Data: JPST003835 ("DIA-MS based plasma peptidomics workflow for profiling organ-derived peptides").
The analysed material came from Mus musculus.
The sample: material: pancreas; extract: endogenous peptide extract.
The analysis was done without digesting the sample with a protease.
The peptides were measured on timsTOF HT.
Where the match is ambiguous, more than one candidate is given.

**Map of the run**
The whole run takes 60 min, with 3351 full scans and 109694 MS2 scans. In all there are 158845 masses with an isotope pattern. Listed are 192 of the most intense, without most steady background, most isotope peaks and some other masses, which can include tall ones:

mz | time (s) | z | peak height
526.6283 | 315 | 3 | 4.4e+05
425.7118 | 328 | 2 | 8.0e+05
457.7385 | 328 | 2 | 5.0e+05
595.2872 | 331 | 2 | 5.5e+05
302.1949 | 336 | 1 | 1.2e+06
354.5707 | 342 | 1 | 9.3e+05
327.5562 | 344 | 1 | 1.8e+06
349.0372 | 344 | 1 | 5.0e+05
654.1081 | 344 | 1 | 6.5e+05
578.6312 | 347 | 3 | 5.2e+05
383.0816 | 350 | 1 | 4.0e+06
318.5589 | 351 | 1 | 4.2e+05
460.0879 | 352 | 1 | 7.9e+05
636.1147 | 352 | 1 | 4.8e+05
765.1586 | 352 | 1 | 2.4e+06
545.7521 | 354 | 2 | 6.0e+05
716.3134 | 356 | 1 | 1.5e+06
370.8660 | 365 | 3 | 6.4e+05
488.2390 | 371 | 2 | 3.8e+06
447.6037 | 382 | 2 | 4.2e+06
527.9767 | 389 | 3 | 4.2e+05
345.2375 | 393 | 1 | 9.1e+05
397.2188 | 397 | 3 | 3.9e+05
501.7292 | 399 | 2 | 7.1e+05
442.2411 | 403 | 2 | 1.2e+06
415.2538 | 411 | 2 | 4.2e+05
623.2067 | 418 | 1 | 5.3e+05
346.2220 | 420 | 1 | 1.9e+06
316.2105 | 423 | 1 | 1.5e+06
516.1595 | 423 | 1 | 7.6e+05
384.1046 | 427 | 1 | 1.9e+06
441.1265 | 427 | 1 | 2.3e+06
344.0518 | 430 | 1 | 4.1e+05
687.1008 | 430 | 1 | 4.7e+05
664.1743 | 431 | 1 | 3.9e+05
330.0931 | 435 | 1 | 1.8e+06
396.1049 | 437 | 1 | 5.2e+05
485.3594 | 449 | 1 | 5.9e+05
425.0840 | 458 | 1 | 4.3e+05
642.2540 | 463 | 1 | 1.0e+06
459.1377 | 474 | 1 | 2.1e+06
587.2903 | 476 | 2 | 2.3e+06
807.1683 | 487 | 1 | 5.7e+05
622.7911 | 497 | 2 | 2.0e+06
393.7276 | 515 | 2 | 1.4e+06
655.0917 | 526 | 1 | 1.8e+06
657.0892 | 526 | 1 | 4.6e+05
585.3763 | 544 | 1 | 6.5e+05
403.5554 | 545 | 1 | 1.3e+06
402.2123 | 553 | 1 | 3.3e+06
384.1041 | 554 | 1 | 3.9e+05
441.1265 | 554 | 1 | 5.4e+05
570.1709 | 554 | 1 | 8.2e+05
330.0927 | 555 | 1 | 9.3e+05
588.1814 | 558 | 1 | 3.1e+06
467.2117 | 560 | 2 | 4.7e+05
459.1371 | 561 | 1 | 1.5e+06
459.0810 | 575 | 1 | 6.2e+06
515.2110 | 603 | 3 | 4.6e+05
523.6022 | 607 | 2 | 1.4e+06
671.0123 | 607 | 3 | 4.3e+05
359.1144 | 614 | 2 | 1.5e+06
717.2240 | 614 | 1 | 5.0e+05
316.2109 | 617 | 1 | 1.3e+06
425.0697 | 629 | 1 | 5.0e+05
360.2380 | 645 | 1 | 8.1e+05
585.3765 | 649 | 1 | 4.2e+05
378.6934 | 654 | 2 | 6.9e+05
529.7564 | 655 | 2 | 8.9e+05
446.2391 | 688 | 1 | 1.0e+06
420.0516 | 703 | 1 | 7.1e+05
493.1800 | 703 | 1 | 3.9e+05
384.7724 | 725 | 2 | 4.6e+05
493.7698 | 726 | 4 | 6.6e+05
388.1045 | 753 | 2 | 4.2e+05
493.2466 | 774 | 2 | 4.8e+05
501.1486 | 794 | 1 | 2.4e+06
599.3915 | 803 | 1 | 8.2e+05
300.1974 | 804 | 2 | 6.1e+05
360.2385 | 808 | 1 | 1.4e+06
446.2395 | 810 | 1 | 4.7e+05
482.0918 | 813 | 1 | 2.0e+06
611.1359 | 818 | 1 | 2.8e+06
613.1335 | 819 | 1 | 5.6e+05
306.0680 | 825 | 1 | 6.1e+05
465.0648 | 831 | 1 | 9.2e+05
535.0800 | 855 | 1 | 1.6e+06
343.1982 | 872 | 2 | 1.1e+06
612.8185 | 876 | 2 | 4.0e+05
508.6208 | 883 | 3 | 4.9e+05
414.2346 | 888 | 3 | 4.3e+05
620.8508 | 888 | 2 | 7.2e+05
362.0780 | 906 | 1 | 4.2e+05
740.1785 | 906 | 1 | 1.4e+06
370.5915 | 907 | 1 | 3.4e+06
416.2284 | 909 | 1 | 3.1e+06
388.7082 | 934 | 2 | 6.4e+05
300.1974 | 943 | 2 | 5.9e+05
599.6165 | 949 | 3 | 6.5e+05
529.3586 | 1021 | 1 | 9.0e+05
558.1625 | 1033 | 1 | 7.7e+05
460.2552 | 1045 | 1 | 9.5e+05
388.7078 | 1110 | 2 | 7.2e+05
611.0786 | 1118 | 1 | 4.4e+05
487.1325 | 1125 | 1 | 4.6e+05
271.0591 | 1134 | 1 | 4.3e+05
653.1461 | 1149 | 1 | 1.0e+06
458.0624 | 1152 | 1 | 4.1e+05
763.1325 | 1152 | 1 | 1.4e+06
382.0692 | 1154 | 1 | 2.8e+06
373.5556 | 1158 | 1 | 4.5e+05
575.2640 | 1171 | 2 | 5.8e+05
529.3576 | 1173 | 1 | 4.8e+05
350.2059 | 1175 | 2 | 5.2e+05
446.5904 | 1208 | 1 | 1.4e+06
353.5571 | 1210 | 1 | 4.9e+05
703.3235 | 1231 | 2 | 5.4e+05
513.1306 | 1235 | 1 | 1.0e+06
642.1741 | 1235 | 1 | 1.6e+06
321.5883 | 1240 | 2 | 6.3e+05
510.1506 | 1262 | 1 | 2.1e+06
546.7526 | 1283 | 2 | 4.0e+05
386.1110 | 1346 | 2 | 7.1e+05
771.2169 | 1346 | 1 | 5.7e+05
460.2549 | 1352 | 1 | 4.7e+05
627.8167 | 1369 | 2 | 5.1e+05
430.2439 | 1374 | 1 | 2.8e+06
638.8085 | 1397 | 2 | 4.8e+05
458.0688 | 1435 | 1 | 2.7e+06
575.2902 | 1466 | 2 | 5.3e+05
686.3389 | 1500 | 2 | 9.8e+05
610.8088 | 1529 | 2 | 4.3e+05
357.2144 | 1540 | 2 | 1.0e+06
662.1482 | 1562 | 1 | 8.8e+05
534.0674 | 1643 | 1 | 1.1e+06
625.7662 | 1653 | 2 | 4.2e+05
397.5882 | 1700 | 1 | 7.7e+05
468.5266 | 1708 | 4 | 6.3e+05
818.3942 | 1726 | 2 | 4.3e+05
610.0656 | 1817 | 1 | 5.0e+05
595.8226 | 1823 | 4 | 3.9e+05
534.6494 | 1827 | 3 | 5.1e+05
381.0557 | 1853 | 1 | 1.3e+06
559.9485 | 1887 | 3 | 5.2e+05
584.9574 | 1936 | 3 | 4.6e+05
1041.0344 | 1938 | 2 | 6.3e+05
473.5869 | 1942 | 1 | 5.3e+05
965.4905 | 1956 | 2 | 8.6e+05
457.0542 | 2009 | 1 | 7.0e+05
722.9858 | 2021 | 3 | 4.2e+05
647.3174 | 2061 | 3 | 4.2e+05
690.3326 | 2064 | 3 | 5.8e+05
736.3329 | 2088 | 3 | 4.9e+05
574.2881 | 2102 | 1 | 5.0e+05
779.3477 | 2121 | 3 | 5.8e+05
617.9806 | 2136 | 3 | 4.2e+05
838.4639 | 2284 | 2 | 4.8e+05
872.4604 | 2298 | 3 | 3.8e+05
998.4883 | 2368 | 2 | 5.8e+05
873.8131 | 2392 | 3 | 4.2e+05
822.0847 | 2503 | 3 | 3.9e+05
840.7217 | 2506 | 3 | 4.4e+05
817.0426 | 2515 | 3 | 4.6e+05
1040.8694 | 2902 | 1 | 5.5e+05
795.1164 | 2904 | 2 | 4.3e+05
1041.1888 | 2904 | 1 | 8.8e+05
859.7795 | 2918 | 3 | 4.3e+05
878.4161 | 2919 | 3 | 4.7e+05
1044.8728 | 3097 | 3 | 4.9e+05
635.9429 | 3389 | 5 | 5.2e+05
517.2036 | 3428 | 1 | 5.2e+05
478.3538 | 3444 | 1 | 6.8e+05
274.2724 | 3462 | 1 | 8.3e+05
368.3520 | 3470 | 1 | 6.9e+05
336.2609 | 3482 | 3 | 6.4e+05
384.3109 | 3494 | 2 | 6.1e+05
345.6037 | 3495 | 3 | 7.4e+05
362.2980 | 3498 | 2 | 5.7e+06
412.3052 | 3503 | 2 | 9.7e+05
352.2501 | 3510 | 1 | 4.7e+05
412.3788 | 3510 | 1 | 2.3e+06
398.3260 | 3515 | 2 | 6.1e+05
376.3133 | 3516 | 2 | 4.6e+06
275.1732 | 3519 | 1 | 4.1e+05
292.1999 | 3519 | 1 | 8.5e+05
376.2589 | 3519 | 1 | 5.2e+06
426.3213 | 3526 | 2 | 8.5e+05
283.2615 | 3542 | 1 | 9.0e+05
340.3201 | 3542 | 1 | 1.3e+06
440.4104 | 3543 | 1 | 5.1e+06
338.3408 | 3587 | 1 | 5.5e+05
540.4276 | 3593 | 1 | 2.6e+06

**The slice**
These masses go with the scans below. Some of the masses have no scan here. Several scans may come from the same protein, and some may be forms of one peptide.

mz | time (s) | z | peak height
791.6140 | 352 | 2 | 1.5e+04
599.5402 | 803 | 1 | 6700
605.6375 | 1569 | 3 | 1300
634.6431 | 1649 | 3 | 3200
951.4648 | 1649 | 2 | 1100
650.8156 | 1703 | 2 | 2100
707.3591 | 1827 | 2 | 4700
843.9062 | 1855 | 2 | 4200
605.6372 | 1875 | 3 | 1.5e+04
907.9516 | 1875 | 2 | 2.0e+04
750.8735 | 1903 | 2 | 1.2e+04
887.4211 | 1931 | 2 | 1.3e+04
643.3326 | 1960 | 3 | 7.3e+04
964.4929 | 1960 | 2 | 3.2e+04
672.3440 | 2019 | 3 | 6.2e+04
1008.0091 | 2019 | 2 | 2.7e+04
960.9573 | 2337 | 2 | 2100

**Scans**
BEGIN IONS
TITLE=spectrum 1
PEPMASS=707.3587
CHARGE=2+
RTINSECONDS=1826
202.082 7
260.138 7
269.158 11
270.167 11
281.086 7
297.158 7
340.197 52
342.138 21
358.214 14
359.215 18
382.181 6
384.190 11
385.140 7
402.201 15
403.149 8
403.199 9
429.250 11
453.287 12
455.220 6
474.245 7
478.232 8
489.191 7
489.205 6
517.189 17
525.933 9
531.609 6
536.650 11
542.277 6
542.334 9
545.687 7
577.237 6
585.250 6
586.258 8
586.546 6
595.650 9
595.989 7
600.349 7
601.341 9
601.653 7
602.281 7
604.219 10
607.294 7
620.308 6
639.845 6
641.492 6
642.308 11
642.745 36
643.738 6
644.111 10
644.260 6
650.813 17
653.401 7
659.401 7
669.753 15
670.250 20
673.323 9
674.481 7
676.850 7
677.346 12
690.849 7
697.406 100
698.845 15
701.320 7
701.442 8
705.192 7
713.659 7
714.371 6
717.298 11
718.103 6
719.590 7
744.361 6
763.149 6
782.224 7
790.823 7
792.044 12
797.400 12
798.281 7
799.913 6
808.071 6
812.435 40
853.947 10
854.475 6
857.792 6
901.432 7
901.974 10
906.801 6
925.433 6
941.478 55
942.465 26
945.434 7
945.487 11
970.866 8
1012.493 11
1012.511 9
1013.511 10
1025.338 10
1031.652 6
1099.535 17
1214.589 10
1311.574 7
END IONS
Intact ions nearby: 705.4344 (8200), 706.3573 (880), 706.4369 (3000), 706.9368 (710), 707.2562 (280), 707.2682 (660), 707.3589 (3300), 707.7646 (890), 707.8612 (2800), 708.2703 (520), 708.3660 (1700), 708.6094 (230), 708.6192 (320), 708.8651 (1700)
Best match: ISNSAEDPFIAIH, probability 0.99
Protein: Pancreatic alpha-amylase 2a5 (Amy2a5, P00688) (or a close relative)
Ions assigned:
y2 269.158
b3-18 297.158
y3 340.197
int PFI 358.214
b4-18 384.190
b4 402.201
int SAED 403.149
int PFIA 429.250
y4 453.287
b5-18 455.220
int PFIAI 542.334
b6-17 585.250
y5 600.349
b6 602.281
y11^2 607.294
y12-17^2 642.308
y12^2 650.813
y6 697.406
p-17^2 698.845
b7 717.298
y7 812.435
y8 941.478
y9 1012.511
y9+i 1013.511
y10 1099.535

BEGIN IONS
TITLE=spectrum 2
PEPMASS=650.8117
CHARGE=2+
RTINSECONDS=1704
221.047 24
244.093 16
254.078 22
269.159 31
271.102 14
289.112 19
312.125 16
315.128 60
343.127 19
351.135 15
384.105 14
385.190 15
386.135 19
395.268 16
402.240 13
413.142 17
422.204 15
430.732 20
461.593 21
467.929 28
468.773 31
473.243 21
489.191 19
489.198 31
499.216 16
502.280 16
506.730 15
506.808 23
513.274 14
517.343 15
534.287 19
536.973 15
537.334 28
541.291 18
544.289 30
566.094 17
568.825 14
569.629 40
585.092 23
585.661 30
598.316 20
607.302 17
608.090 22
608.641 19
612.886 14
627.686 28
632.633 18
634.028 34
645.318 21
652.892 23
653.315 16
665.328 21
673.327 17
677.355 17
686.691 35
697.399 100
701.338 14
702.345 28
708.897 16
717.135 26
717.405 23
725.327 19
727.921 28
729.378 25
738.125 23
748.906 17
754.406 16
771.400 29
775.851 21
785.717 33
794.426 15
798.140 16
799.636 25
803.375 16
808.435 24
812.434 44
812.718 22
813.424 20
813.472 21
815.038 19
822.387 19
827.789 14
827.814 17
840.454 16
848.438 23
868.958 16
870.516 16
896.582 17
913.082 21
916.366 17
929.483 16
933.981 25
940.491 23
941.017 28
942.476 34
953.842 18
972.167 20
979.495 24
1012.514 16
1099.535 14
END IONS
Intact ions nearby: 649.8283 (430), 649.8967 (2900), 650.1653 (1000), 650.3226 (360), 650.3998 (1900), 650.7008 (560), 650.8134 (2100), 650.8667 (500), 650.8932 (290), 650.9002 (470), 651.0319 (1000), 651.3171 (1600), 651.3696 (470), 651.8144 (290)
Compared with scan 1, this peptide measures about 113.09 Da lighter. Recurring here: scan 1's y2, y6, y9 and y10. Moved by the same mass: scan 1's b4 to 289.112 (b3 here), b6 to 489.191 (b5 here).
Best match: SNSAEDPFIAIH, probability 0.90
Protein: Pancreatic alpha-amylase 2a5 (Amy2a5, P00688) (or a close relative)
Ions assigned:
y2 269.159
b3-18 271.102
b3 289.112
b4-17 343.127
b5 489.191
y6 697.399
y9 1012.514
y10 1099.535

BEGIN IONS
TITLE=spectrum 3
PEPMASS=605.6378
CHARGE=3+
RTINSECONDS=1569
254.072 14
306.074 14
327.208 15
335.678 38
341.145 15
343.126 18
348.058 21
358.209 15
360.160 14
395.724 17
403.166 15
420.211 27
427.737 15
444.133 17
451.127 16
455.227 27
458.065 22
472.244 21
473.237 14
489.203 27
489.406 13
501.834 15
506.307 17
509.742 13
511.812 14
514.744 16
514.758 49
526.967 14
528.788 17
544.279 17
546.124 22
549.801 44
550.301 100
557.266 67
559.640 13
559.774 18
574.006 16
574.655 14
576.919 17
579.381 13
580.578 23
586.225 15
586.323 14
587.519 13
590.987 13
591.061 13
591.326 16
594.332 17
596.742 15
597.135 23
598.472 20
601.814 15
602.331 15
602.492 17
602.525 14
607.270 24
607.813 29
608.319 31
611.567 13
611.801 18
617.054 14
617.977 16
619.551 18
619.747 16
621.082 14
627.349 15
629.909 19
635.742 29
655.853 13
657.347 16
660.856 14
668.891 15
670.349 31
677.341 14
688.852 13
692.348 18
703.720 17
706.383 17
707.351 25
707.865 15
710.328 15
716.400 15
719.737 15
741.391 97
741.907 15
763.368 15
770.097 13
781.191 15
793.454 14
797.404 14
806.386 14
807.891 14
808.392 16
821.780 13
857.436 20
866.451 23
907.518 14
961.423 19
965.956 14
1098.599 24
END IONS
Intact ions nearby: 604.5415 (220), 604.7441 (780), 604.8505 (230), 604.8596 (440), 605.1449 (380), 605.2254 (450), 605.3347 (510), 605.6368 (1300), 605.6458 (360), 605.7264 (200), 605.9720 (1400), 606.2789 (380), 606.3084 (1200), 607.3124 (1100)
Relative to scan 1, the neutral mass is about 401.19 Da heavier. Shifted by that mass, divided by the ion's charge: that scan's y2 to 670.349 (y6 here), y3 to 741.391 (y7 here), y6 to 1098.599 (y10 here), y11^2 to 807.891 (y15^2 here).
Best match: ISNSAEDPFIAIHADSK, probability 0.99
Protein: Pancreatic alpha-amylase 2a5 (Amy2a5, P00688)
Ions assigned:
y6^2 335.678
int PFI 358.209
y4 420.211
y8^2 427.737
b5-18 455.227
b5 473.237
y10^2 549.801
y5 557.266
y6 670.349
y13^2 707.351
y7 741.391
y15^2 807.891
y15^2+i 808.392
b9 961.423
y10 1098.599

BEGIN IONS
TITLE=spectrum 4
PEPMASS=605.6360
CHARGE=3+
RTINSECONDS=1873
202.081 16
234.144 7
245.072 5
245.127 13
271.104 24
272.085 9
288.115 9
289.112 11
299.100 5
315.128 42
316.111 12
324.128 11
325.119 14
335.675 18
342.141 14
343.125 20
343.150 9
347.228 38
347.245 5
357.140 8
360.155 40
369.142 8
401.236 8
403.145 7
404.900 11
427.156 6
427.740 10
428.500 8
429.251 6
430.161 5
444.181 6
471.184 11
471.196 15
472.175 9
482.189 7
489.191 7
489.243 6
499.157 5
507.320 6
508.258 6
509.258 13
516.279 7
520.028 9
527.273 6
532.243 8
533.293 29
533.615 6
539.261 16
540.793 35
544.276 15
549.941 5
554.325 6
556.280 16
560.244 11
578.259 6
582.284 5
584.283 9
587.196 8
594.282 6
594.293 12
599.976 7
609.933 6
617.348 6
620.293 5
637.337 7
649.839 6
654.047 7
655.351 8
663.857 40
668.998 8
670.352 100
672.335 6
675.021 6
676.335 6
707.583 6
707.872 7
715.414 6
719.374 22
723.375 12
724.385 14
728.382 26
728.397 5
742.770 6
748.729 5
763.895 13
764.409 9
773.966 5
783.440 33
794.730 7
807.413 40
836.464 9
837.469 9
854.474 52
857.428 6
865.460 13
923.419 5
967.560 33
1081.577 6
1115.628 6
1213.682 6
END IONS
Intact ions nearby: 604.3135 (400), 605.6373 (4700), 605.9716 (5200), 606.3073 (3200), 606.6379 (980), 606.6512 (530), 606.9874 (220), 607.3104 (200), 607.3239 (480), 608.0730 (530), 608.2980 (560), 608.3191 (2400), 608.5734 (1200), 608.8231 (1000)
Relative to scan 2, this peptide measures about 514.28 Da heavier. Shared peaks include scan 2's b3 and b5. Shifted by that mass: scan 2's y2 to 783.440 (y7 here).
Best match: SNSAEDPFIAIHADSKL, probability 0.99
Protein: Pancreatic alpha-amylase 2a5 (Amy2a5, P00688)
Ions assigned:
b2 202.081
int PF 245.127
b3-18 271.104
b3-17 272.085
b3 289.112
int AED 316.111
int HAD 324.128
y6^2 335.675
b4-18 342.141
b4-17 343.125
y3 347.228
b4 360.155
int SAED 403.145
y8^2 427.740
int PFIA 429.251
b5-18 471.184
b5-17 472.175
b5 489.191
y5 533.293
b6-17 587.196
y12-17^2 655.351
y12^2 663.857
y6 670.352
y13-18^2 719.374
y13^2 728.382
y14^2 763.895
y7 783.440
y15^2 807.413
y8-18 836.464
y8-18+i 837.469
y8 854.474
y9 967.560

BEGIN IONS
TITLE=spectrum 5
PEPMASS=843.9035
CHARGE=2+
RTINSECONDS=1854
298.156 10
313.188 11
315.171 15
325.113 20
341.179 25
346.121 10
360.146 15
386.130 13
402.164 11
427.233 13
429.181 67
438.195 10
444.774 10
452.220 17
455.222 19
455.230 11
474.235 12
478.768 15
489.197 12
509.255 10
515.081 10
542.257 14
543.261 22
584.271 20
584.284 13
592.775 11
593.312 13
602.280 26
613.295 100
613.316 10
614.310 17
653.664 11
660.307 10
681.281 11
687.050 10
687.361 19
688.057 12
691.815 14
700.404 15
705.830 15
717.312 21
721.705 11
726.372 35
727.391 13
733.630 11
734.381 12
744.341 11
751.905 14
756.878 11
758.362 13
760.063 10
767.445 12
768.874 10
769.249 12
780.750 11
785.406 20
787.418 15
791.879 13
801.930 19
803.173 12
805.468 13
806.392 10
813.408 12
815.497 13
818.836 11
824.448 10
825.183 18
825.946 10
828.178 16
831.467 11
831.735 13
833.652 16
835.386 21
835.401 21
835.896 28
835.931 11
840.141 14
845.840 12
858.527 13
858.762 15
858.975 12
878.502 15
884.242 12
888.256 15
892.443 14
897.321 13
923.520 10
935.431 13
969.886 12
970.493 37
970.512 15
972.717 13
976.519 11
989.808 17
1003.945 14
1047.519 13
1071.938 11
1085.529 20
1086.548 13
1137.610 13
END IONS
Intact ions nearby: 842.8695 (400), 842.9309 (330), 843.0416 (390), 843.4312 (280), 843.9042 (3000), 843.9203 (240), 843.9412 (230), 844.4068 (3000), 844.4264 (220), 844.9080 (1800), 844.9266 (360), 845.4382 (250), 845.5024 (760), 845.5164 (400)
Against scan 3, this peptide measures about 128.10 Da lighter. Shifted by that mass: that scan's y6 to 542.257 (y5 here), y7 to 613.295 (y6 here), y10 to 970.493 (y9 here).
Best match: ISNSAEDPFIAIHADS, probability 0.90
Protein: Pancreatic alpha-amylase 2a5 (Amy2a5, P00688)
Ions assigned:
b3 315.171
int NSAE 402.164
y4 429.181
b5-18 455.222
int EDPF 489.197
y5 542.257
y10^2 543.261
b6-18 584.271
b6 602.280
y6 613.295
b7 717.312
y7 726.372
p-17^2 835.386
y9 970.493
y10 1085.529

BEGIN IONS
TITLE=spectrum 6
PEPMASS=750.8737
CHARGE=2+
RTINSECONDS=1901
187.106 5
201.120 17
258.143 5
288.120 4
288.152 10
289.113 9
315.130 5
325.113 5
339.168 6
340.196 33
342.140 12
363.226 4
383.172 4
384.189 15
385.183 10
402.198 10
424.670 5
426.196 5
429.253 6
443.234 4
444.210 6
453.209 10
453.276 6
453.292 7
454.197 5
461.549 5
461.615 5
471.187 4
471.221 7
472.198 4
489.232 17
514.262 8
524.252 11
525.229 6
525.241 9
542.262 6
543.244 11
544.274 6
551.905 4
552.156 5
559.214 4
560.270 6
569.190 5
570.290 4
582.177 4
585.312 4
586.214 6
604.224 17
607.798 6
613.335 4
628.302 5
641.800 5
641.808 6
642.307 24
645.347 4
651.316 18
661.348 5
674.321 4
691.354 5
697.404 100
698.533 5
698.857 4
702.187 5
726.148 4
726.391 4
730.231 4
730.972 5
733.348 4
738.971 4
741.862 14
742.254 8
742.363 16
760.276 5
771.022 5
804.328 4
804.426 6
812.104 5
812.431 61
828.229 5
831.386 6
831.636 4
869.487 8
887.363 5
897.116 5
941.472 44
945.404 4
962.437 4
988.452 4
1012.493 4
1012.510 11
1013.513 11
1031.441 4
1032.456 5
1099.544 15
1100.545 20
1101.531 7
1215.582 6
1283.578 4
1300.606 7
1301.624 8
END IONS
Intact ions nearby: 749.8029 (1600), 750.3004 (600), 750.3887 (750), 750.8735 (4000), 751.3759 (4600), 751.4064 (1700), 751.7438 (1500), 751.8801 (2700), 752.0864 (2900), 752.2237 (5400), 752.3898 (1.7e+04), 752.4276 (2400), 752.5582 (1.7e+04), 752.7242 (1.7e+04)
Compared with scan 1, this peptide measures about 87.03 Da heavier. Shared peaks include that scan's y3, y4, y6, y7, y8, y9 and y10. Shifted by that mass: that scan's b4 to 489.232 (b5 here), b7 to 804.328 (b8 here).
Best match: SISNSAEDPFIAIH, probability 0.99
Protein: Pancreatic alpha-amylase 2a5 (Amy2a5, P00688) (or a close relative)
Ions assigned:
b2 201.120
int SAE 288.120
b3 288.152
int SNS 289.113
y3 340.196
b4-18 384.189
b4 402.198
y4 453.276
b5-18 471.221
b5-17 472.198
b5 489.232
b6-18 542.262
b6-17 543.244
b6 560.270
y12-18^2 641.808
y12-17^2 642.307
y6 697.404
p-18^2 741.862
p-17^2 742.363
b8 804.328
y7 812.431
y8 941.472
y9 1012.510
y9+i 1013.513
b10-17 1031.441
y10 1099.544
y10+i 1100.545
y12-17 1283.578
y12 1300.606

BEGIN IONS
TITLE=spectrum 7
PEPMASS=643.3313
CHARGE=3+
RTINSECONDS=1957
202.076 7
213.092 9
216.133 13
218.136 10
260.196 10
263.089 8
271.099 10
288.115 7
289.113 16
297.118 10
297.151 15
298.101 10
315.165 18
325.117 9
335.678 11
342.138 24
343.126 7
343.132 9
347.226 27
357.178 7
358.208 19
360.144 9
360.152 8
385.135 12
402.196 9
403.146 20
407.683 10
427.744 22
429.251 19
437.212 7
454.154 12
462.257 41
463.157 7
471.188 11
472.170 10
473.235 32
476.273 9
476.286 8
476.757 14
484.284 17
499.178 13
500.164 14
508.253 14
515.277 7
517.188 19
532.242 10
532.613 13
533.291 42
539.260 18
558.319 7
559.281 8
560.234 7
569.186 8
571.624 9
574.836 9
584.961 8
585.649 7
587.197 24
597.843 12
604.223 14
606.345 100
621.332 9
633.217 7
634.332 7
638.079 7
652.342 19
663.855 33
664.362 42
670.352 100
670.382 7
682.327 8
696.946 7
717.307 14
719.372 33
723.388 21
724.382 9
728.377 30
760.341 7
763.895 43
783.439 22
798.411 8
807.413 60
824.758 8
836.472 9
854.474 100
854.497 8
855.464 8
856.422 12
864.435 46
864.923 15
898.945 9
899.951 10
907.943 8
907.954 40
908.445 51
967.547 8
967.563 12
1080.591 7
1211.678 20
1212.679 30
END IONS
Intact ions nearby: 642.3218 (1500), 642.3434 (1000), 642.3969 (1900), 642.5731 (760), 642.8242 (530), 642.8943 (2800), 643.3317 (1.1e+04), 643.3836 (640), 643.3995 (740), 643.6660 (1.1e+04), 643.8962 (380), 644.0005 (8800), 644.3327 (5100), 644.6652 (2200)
Compared with scan 3, the neutral mass is about 113.08 Da heavier. The peaks in common include that scan's b5. Shifted by that mass, divided by the ion's charge: that scan's y4 to 533.291 (y5 here), y5 to 670.352 (y6 here), y6 to 783.439 (y7 here), y7 to 854.474 (y8 here), y8^2 to 484.284 (y9^2 here).
Best match: ISNSAEDPFIAIHADSKL, probability 0.99
Protein: Pancreatic alpha-amylase 2a5 (Amy2a5, P00688)
Ions assigned:
int SK 216.133
y2 260.196
int SNS 289.113
b3-18 297.151
b3 315.165
y6^2 335.678
y3 347.226
int SNSA 360.152
b4 402.196
int SAED 403.146
y8^2 427.744
int PFIA 429.251
int IHAD 437.212
y4 462.257
b5 473.235
y9^2 484.284
y5-18 515.277
y5 533.291
y11^2 606.345
y6-18 652.342
y12^2 663.855
y12^2+i 664.362
y6 670.352
b7 717.307
y13-18^2 719.372
y13^2 728.377
y14^2 763.895
y7 783.439
y15-18^2 798.411
y15^2 807.413
y8-18 836.472
y8 854.474
y16^2 864.435
b17^2 898.945
y17^2 907.954
y9 967.563
y11 1211.678

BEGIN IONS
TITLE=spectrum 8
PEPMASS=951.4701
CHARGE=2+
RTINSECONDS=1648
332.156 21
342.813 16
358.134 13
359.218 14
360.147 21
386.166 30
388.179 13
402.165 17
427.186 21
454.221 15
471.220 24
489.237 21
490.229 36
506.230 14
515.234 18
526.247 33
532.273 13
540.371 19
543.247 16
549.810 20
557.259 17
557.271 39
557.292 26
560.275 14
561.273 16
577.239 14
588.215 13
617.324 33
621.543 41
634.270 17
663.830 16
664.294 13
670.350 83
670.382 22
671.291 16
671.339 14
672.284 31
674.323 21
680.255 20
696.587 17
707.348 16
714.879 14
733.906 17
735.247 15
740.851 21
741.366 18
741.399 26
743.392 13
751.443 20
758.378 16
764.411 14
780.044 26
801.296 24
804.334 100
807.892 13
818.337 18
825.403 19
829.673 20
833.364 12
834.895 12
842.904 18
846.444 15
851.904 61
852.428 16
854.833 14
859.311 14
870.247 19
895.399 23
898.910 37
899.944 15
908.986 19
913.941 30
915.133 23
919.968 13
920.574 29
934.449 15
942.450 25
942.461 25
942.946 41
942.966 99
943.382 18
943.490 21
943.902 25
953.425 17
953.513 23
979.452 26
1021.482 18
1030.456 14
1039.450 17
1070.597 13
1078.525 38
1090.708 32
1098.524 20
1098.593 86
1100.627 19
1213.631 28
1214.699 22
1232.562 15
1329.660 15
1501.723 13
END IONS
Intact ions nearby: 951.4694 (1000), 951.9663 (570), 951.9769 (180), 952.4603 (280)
Compared with scan 3, the neutral mass is about 87.03 Da heavier. The peaks in common include that scan's y5, y6, y7, y10, y10^2, y13^2 and y15^2. Moved by the same mass: scan 3's b5 to 560.275 (b6 here).
Best match: SISNSAEDPFIAIHADSK, probability 0.99
Protein: Pancreatic alpha-amylase 2a5 (Amy2a5, P00688)
Ions assigned:
int NSAE 402.165
b5-18 471.220
b5 489.237
a6 532.273
b6-17 543.247
y10^2 549.810
y5 557.271
b6 560.275
y6 670.350
b7-18 671.291
b7-17 672.284
y13^2 707.348
y7 741.399
b8 804.334
y15^2 807.892
b16^2 834.895
y16-17^2 842.904
p-18^2 942.461
p-17^2 942.946
b10-18 1030.456
y10 1098.593
y11 1213.631
b12 1232.562

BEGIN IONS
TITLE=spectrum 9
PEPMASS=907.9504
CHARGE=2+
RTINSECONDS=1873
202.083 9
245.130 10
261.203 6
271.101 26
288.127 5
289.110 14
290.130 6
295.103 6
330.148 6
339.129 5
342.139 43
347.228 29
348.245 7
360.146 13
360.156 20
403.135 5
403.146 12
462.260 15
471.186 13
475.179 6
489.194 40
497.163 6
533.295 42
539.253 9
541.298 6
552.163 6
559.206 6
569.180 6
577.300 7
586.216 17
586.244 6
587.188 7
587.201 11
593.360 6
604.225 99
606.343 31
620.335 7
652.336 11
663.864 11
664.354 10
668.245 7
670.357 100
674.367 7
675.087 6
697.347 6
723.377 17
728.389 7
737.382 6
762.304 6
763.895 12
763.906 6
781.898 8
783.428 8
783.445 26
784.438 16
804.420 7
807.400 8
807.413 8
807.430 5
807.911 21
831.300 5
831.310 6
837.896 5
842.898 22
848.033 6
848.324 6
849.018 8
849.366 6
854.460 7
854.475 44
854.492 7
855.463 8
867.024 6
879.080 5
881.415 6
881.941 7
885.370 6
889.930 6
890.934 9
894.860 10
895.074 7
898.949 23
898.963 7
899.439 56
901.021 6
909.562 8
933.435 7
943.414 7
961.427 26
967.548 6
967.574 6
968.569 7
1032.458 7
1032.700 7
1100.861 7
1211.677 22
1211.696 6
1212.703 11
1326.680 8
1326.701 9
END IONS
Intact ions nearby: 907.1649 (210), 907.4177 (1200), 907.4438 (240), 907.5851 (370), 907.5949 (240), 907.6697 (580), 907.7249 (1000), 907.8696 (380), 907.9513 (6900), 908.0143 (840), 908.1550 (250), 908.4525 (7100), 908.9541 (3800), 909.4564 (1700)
Same neutral mass as scan 4, at another charge and at about the same time. Shared peaks include that scan's y6, y7, y8, y9, y12^2, y13^2, y14^2 and y15^2.
Best match: SNSAEDPFIAIHADSKL, probability 0.99
Protein: Pancreatic alpha-amylase 2a5 (Amy2a5, P00688)
Ions assigned:
b2 202.083
int PF 245.130
b3-18 271.101
b3 289.110
b4-18 342.139
y3 347.228
b4 360.156
int SAED 403.146
y4 462.260
b5-18 471.186
b5 489.194
y5 533.295
b6-18 586.216
b6-17 587.188
b6 604.225
y11^2 606.343
y6-18 652.336
y12^2 663.864
y6 670.357
y13^2 728.389
y14^2 763.895
y7 783.428
y15^2 807.413
b8-17 831.310
y8 854.475
p-18^2 898.949
p-17^2 899.439
a9 933.435
b9-18 943.414
b9 961.427
y9 967.548
b10 1032.458
y11 1211.677
y12 1326.701

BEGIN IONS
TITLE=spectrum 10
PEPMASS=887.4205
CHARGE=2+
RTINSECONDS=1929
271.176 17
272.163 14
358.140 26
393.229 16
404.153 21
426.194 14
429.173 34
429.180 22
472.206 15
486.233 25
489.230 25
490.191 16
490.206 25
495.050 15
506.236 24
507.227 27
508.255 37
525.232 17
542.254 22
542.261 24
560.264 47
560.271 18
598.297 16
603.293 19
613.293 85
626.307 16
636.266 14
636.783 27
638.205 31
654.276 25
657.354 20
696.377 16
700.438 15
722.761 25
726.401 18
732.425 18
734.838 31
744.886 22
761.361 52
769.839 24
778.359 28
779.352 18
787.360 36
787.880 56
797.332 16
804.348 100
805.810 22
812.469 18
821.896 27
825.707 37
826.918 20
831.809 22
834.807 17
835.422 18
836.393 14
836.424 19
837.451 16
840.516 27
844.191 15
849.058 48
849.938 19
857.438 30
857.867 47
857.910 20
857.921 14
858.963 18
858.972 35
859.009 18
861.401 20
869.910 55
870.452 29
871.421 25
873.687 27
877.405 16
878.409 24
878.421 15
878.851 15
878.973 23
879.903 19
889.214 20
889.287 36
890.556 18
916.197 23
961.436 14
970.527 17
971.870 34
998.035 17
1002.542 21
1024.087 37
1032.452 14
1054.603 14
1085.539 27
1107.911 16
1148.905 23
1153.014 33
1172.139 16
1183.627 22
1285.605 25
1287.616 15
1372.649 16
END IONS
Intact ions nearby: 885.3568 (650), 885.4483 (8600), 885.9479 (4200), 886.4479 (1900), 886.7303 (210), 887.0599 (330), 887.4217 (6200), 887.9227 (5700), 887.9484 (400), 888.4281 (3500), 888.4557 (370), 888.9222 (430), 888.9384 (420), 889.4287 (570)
Compared with scan 5, the neutral mass is about 87.03 Da heavier. Shared peaks include scan 5's y4, y5, y6 and y10. Moved by the same mass: scan 5's b7 to 804.348 (b8 here).
Best match: SISNSAEDPFIAIHADS, probability 0.99
Protein: Pancreatic alpha-amylase 2a5 (Amy2a5, P00688)
Ions assigned:
y4 429.173
b5-17 472.206
b5 489.230
y5 542.254
b6 560.271
y6 613.293
y14-18^2 734.838
y15-18^2 778.359
y15^2 787.360
b8 804.348
p-18^2 878.409
y10 1085.539
y12 1285.605
y13 1372.649

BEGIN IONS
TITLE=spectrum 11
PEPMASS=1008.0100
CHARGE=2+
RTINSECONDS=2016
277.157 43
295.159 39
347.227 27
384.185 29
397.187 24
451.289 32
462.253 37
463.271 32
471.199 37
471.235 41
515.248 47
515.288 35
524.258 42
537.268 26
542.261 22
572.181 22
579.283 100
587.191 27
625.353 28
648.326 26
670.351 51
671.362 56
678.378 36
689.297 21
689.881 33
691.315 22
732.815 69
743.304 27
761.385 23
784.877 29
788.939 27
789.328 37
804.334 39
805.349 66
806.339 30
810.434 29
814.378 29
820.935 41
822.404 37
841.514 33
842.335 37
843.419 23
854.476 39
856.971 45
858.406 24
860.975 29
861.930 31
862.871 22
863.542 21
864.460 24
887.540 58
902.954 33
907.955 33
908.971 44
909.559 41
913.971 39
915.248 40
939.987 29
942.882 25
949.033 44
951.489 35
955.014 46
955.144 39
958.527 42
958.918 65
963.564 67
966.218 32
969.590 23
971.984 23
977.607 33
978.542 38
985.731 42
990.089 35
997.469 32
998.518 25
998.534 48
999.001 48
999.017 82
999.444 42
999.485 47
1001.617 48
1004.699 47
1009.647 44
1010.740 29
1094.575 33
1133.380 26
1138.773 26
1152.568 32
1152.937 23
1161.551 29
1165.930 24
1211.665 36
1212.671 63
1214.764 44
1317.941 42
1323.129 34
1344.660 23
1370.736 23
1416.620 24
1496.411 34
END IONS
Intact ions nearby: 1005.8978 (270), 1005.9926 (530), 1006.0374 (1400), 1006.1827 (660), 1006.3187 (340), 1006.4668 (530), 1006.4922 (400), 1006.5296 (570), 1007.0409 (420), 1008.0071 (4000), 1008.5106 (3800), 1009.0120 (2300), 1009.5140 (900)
Compared with scan 7, this peptide measures about 87.03 Da heavier. Shared peaks include that scan's y3, y4, y6, y8, y11 and y17^2. Shifted by that mass: scan 7's b7 to 804.334 (b8 here).
Best match: SISNSAEDPFIAIHADSKL, probability 0.90
Protein: Pancreatic alpha-amylase 2a5 (Amy2a5, P00688)
Ions assigned:
y3 347.227
b4-18 384.185
y4 462.253
y5-18 515.288
b6-18 542.261
y6 670.351
b7 689.297
b8 804.334
y8 854.476
y17^2 907.955
p-18^2 999.001
p-17^2 999.485
b11 1161.551
y11 1211.665

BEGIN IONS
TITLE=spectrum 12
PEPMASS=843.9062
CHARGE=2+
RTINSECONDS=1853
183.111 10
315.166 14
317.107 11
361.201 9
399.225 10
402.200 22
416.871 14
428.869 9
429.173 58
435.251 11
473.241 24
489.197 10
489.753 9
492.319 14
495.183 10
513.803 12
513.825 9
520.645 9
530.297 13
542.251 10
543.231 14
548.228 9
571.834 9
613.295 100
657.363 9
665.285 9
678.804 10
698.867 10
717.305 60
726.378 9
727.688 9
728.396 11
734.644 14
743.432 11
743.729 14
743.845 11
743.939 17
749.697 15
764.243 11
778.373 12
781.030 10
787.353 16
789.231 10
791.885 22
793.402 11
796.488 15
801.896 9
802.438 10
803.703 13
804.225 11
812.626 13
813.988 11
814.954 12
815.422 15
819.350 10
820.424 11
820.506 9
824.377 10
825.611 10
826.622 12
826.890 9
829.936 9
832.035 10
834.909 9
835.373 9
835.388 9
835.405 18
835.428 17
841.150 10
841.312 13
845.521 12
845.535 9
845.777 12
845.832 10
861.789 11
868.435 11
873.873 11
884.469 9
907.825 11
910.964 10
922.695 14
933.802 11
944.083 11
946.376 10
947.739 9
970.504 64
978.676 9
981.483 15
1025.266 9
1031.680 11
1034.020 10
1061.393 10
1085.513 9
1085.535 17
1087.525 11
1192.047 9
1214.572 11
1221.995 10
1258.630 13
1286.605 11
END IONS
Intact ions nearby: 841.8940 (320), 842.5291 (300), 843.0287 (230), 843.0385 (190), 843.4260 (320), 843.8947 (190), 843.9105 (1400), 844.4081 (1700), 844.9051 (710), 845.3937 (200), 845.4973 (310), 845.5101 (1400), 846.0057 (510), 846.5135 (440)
Same precursor as scan 5 and at about the same time. The peaks in common include scan 5's b3, b7, y4, y5, y6, y7, y9 and y10.
Best match: ISNSAEDPFIAIHADS, probability 0.99
Protein: Pancreatic alpha-amylase 2a5 (Amy2a5, P00688)
Ions assigned:
b2-18 183.111
b3 315.166
b4 402.200
y4 429.173
b5 473.241
int EDPF 489.197
y5 542.251
y6 613.295
b7 717.305
y7 726.378
y14^2 743.845
y15^2 787.353
p-18^2 834.909
p-17^2 835.388
y9 970.504
y10 1085.535
y11 1214.572
b12 1258.630

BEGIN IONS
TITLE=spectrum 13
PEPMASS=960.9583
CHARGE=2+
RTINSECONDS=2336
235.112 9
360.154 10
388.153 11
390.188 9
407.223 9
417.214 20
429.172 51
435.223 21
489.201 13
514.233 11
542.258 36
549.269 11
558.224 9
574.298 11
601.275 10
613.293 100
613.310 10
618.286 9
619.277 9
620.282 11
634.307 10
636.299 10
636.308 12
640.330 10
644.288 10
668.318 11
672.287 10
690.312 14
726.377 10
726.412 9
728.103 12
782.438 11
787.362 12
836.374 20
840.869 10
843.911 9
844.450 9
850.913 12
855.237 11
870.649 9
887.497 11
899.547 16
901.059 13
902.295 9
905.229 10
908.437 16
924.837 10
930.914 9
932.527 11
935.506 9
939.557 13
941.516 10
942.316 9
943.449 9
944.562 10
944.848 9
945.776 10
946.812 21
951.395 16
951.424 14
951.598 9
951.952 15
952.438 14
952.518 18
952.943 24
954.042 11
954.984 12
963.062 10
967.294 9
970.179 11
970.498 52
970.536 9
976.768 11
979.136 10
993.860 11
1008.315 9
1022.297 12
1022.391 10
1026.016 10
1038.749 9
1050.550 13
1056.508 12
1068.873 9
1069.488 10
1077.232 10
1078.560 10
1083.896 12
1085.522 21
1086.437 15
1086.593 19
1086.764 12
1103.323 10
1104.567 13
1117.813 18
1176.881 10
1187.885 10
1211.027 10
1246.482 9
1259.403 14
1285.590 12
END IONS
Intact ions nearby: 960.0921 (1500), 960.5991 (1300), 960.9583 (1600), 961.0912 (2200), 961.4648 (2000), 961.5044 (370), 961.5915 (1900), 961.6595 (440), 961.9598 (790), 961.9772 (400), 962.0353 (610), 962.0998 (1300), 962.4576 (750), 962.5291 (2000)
Compared with scan 10, the neutral mass is about 147.08 Da heavier. The peaks in common include that scan's y4, y5, y6, y10, y12 and y15^2. Shifted by that mass: that scan's b5 to 636.299 (b6 here).
Best match: FSISNSAEDPFIAIHADS, probability 0.99
Protein: Pancreatic alpha-amylase 2a5 (Amy2a5, P00688)
Ions assigned:
int DPF 360.154
b4-18 417.214
y4 429.172
b4 435.223
int EDPF 489.201
y5 542.258
b5 549.269
y6 613.293
b6-18 618.286
b6-17 619.277
y12-18^2 634.307
b6 636.299
b7-17 690.312
y7 726.377
y15^2 787.362
b8 836.374
y16^2 843.911
b16^2 850.913
b17^2 908.437
b9 951.395
p-18^2 951.952
p-17^2 952.438
p-17^2+i 952.943
y9 970.498
y10 1085.522
y12 1285.590

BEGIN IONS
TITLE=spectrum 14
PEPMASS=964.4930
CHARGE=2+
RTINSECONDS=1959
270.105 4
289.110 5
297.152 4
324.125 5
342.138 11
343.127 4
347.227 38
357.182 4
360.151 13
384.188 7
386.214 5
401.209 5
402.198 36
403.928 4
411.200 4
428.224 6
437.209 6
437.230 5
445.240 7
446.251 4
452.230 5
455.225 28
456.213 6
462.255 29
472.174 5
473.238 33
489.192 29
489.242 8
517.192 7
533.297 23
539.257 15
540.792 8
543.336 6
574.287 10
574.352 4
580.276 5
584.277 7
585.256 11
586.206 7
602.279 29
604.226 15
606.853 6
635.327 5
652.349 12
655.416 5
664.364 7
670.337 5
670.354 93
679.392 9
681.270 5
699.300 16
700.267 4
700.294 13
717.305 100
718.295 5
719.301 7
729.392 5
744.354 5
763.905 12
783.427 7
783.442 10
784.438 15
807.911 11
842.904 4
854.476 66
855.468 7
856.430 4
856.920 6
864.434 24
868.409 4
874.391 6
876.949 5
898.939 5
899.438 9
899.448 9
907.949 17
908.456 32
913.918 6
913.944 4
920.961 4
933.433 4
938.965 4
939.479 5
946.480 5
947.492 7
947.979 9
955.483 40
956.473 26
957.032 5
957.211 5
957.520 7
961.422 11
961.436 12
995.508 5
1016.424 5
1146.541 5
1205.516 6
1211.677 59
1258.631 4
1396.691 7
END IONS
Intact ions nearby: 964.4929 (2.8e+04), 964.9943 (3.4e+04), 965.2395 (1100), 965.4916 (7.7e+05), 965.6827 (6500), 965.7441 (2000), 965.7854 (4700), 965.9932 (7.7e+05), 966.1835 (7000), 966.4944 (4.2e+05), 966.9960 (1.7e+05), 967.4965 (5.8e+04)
Same neutral mass as scan 7, at another charge and at about the same time. Shared peaks include that scan's y5, y6, y7, y8, y11, y14^2, y16^2 and y17^2.
Best match: ISNSAEDPFIAIHADSKL, probability 0.99
Protein: Pancreatic alpha-amylase 2a5 (Amy2a5, P00688)
Ions assigned:
b3-18 297.152
y3 347.227
int SNSA 360.151
b4-18 384.188
b4 402.198
a5 445.240
b5-18 455.225
b5-17 456.213
y4 462.255
b5 473.238
y5 533.297
a6 574.287
b6-18 584.277
b6-17 585.256
b6 602.279
y6-18 652.349
y6 670.354
int PFIAIH 679.392
b7-18 699.300
b7-17 700.267
b7 717.305
y14^2 763.905
y7 783.442
y8 854.476
y16^2 864.434
b17^2 898.939
y17-17^2 899.438
b17^2+i 899.448
y17^2 907.949
y17^2+i 908.456
a9 933.433
p-18^2 955.483
b9 961.422
y11 1211.677
b12 1258.631

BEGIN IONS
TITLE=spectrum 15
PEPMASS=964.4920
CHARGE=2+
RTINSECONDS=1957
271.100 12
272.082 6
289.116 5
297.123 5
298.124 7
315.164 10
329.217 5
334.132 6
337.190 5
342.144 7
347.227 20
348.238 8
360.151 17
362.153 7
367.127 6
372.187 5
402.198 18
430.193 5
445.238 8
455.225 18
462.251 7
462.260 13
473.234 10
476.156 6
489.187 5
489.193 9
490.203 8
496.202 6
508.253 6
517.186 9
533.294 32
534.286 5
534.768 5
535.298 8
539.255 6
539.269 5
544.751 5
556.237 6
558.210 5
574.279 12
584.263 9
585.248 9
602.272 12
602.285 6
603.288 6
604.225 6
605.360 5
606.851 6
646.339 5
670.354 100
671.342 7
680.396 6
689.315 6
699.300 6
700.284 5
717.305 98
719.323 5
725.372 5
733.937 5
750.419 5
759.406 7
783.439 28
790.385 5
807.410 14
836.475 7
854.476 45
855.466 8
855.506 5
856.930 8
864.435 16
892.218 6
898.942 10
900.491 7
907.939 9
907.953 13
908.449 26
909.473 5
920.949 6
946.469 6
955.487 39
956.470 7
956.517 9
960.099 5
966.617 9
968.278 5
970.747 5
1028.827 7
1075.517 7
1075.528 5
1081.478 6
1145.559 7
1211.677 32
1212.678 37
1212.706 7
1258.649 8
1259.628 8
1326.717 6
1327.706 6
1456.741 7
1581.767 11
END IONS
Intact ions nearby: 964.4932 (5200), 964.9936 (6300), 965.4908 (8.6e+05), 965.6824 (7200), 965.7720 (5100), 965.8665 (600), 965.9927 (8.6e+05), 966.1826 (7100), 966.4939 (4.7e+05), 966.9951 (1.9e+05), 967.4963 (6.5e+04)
Same precursor as scan 14 and at about the same time. Shared peaks include that scan's y4, y5, y6, y7, y8, y11, y16^2 and y17^2.
Best match: ISNSAEDPFIAIHADSKL, probability 0.99
Protein: Pancreatic alpha-amylase 2a5 (Amy2a5, P00688)
Ions assigned:
int SNS 289.116
b3 315.164
y3-18 329.217
y3 347.227
int SNSA 360.151
b4 402.198
y4-17 445.238
b5-18 455.225
y4 462.260
b5 473.234
y5 533.294
b6-18 584.263
b6-17 585.248
b6 602.272
y6 670.354
a7 689.315
b7-18 699.300
b7-17 700.284
b7 717.305
y7 783.439
y15^2 807.410
y8-18 836.475
y8 854.476
y16^2 864.435
b17^2 898.942
y17^2 907.953
y17^2+i 908.449
p-18^2 955.487
b11 1145.559
y11 1211.677
y11+i 1212.678
b12 1258.649
y12 1326.717
b15 1581.767

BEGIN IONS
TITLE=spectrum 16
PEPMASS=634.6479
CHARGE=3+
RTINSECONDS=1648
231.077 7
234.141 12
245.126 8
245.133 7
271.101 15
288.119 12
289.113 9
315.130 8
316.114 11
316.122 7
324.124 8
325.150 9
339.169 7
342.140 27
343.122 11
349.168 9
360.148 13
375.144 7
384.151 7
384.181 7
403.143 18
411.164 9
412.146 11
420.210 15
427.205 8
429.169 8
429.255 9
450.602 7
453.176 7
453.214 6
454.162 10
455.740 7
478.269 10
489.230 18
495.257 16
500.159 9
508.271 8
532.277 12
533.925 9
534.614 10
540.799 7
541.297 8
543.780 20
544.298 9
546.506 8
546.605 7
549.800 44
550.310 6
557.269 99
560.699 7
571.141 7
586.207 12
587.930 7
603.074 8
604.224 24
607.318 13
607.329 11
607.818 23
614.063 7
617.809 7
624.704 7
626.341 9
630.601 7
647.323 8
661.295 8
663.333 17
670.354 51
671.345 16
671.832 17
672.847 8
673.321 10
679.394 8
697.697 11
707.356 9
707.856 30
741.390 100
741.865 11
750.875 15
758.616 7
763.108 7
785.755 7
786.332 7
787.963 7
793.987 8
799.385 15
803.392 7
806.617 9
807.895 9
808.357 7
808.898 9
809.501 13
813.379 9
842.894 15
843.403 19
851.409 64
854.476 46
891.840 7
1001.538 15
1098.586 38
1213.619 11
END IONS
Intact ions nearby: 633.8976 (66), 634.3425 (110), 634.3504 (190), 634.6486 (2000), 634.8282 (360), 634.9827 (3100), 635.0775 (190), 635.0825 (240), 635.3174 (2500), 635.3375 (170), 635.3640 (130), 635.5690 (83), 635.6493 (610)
The same neutral mass as scan 8, at another charge and at about the same time. The peaks in common include that scan's y5, y6, y7, y10, y10^2, y11, y13^2 and y15^2.
Best match: SISNSAEDPFIAIHADSK, probability 0.99
Protein: Pancreatic alpha-amylase 2a5 (Amy2a5, P00688)
Ions assigned:
y2 234.141
int SAE 288.119
int SNS 289.113
int AED 316.114
y3 349.168
b4-18 384.181
int HADS 411.164
y4 420.210
b5 489.230
y10-18^2 540.799
y10-17^2 541.297
y10^2 549.800
y5 557.269
y11^2 607.318
y12-17^2 663.333
y6 670.354
y12^2 671.832
int PFIAIH 679.394
y13^2 707.356
y7 741.390
b14^2 741.865
y14^2 750.875
b8-18 786.332
y15-17^2 799.385
y15^2 807.895
y16-17^2 842.894
y16-17^2+i 843.403
y16^2 851.409
y8 854.476
y9 1001.538
y10 1098.586
y11 1213.619

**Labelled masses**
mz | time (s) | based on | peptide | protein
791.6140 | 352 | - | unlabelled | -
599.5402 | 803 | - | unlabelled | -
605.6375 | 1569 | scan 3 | ISNSAEDPFIAIHADSK | Amy2a5
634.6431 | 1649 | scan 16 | SISNSAEDPFIAIHADSK | Amy2a5
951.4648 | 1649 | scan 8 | SISNSAEDPFIAIHADSK | Amy2a5
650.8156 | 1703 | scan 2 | SNSAEDPFIAIH | Amy2a5 (or a close relative)
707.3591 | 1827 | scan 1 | ISNSAEDPFIAIH | Amy2a5 (or a close relative)
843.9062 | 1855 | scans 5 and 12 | ISNSAEDPFIAIHADS | Amy2a5
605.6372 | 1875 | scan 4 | SNSAEDPFIAIHADSKL | Amy2a5
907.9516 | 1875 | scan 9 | SNSAEDPFIAIHADSKL | Amy2a5
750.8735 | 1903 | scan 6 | SISNSAEDPFIAIH | Amy2a5 (or a close relative)
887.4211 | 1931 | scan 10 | SISNSAEDPFIAIHADS | Amy2a5
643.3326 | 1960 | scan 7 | ISNSAEDPFIAIHADSKL | Amy2a5
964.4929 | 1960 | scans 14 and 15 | ISNSAEDPFIAIHADSKL | Amy2a5
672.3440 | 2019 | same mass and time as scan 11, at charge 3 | SISNSAEDPFIAIHADSKL | Amy2a5
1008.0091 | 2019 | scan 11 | SISNSAEDPFIAIHADSKL | Amy2a5
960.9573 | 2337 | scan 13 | FSISNSAEDPFIAIHADS | Amy2a5

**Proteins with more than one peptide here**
- Scans 1, 2, 3, 4, 5, 6, 7, 8, 9, 10, 11, 12, 13, 14, 15 and 16: 11 peptides of Pancreatic alpha-amylase 2a5 (Amy2a5, P00688). These scans cover residues 489-508 of its 508 residues. 3 of the peptides could also come from a close relative.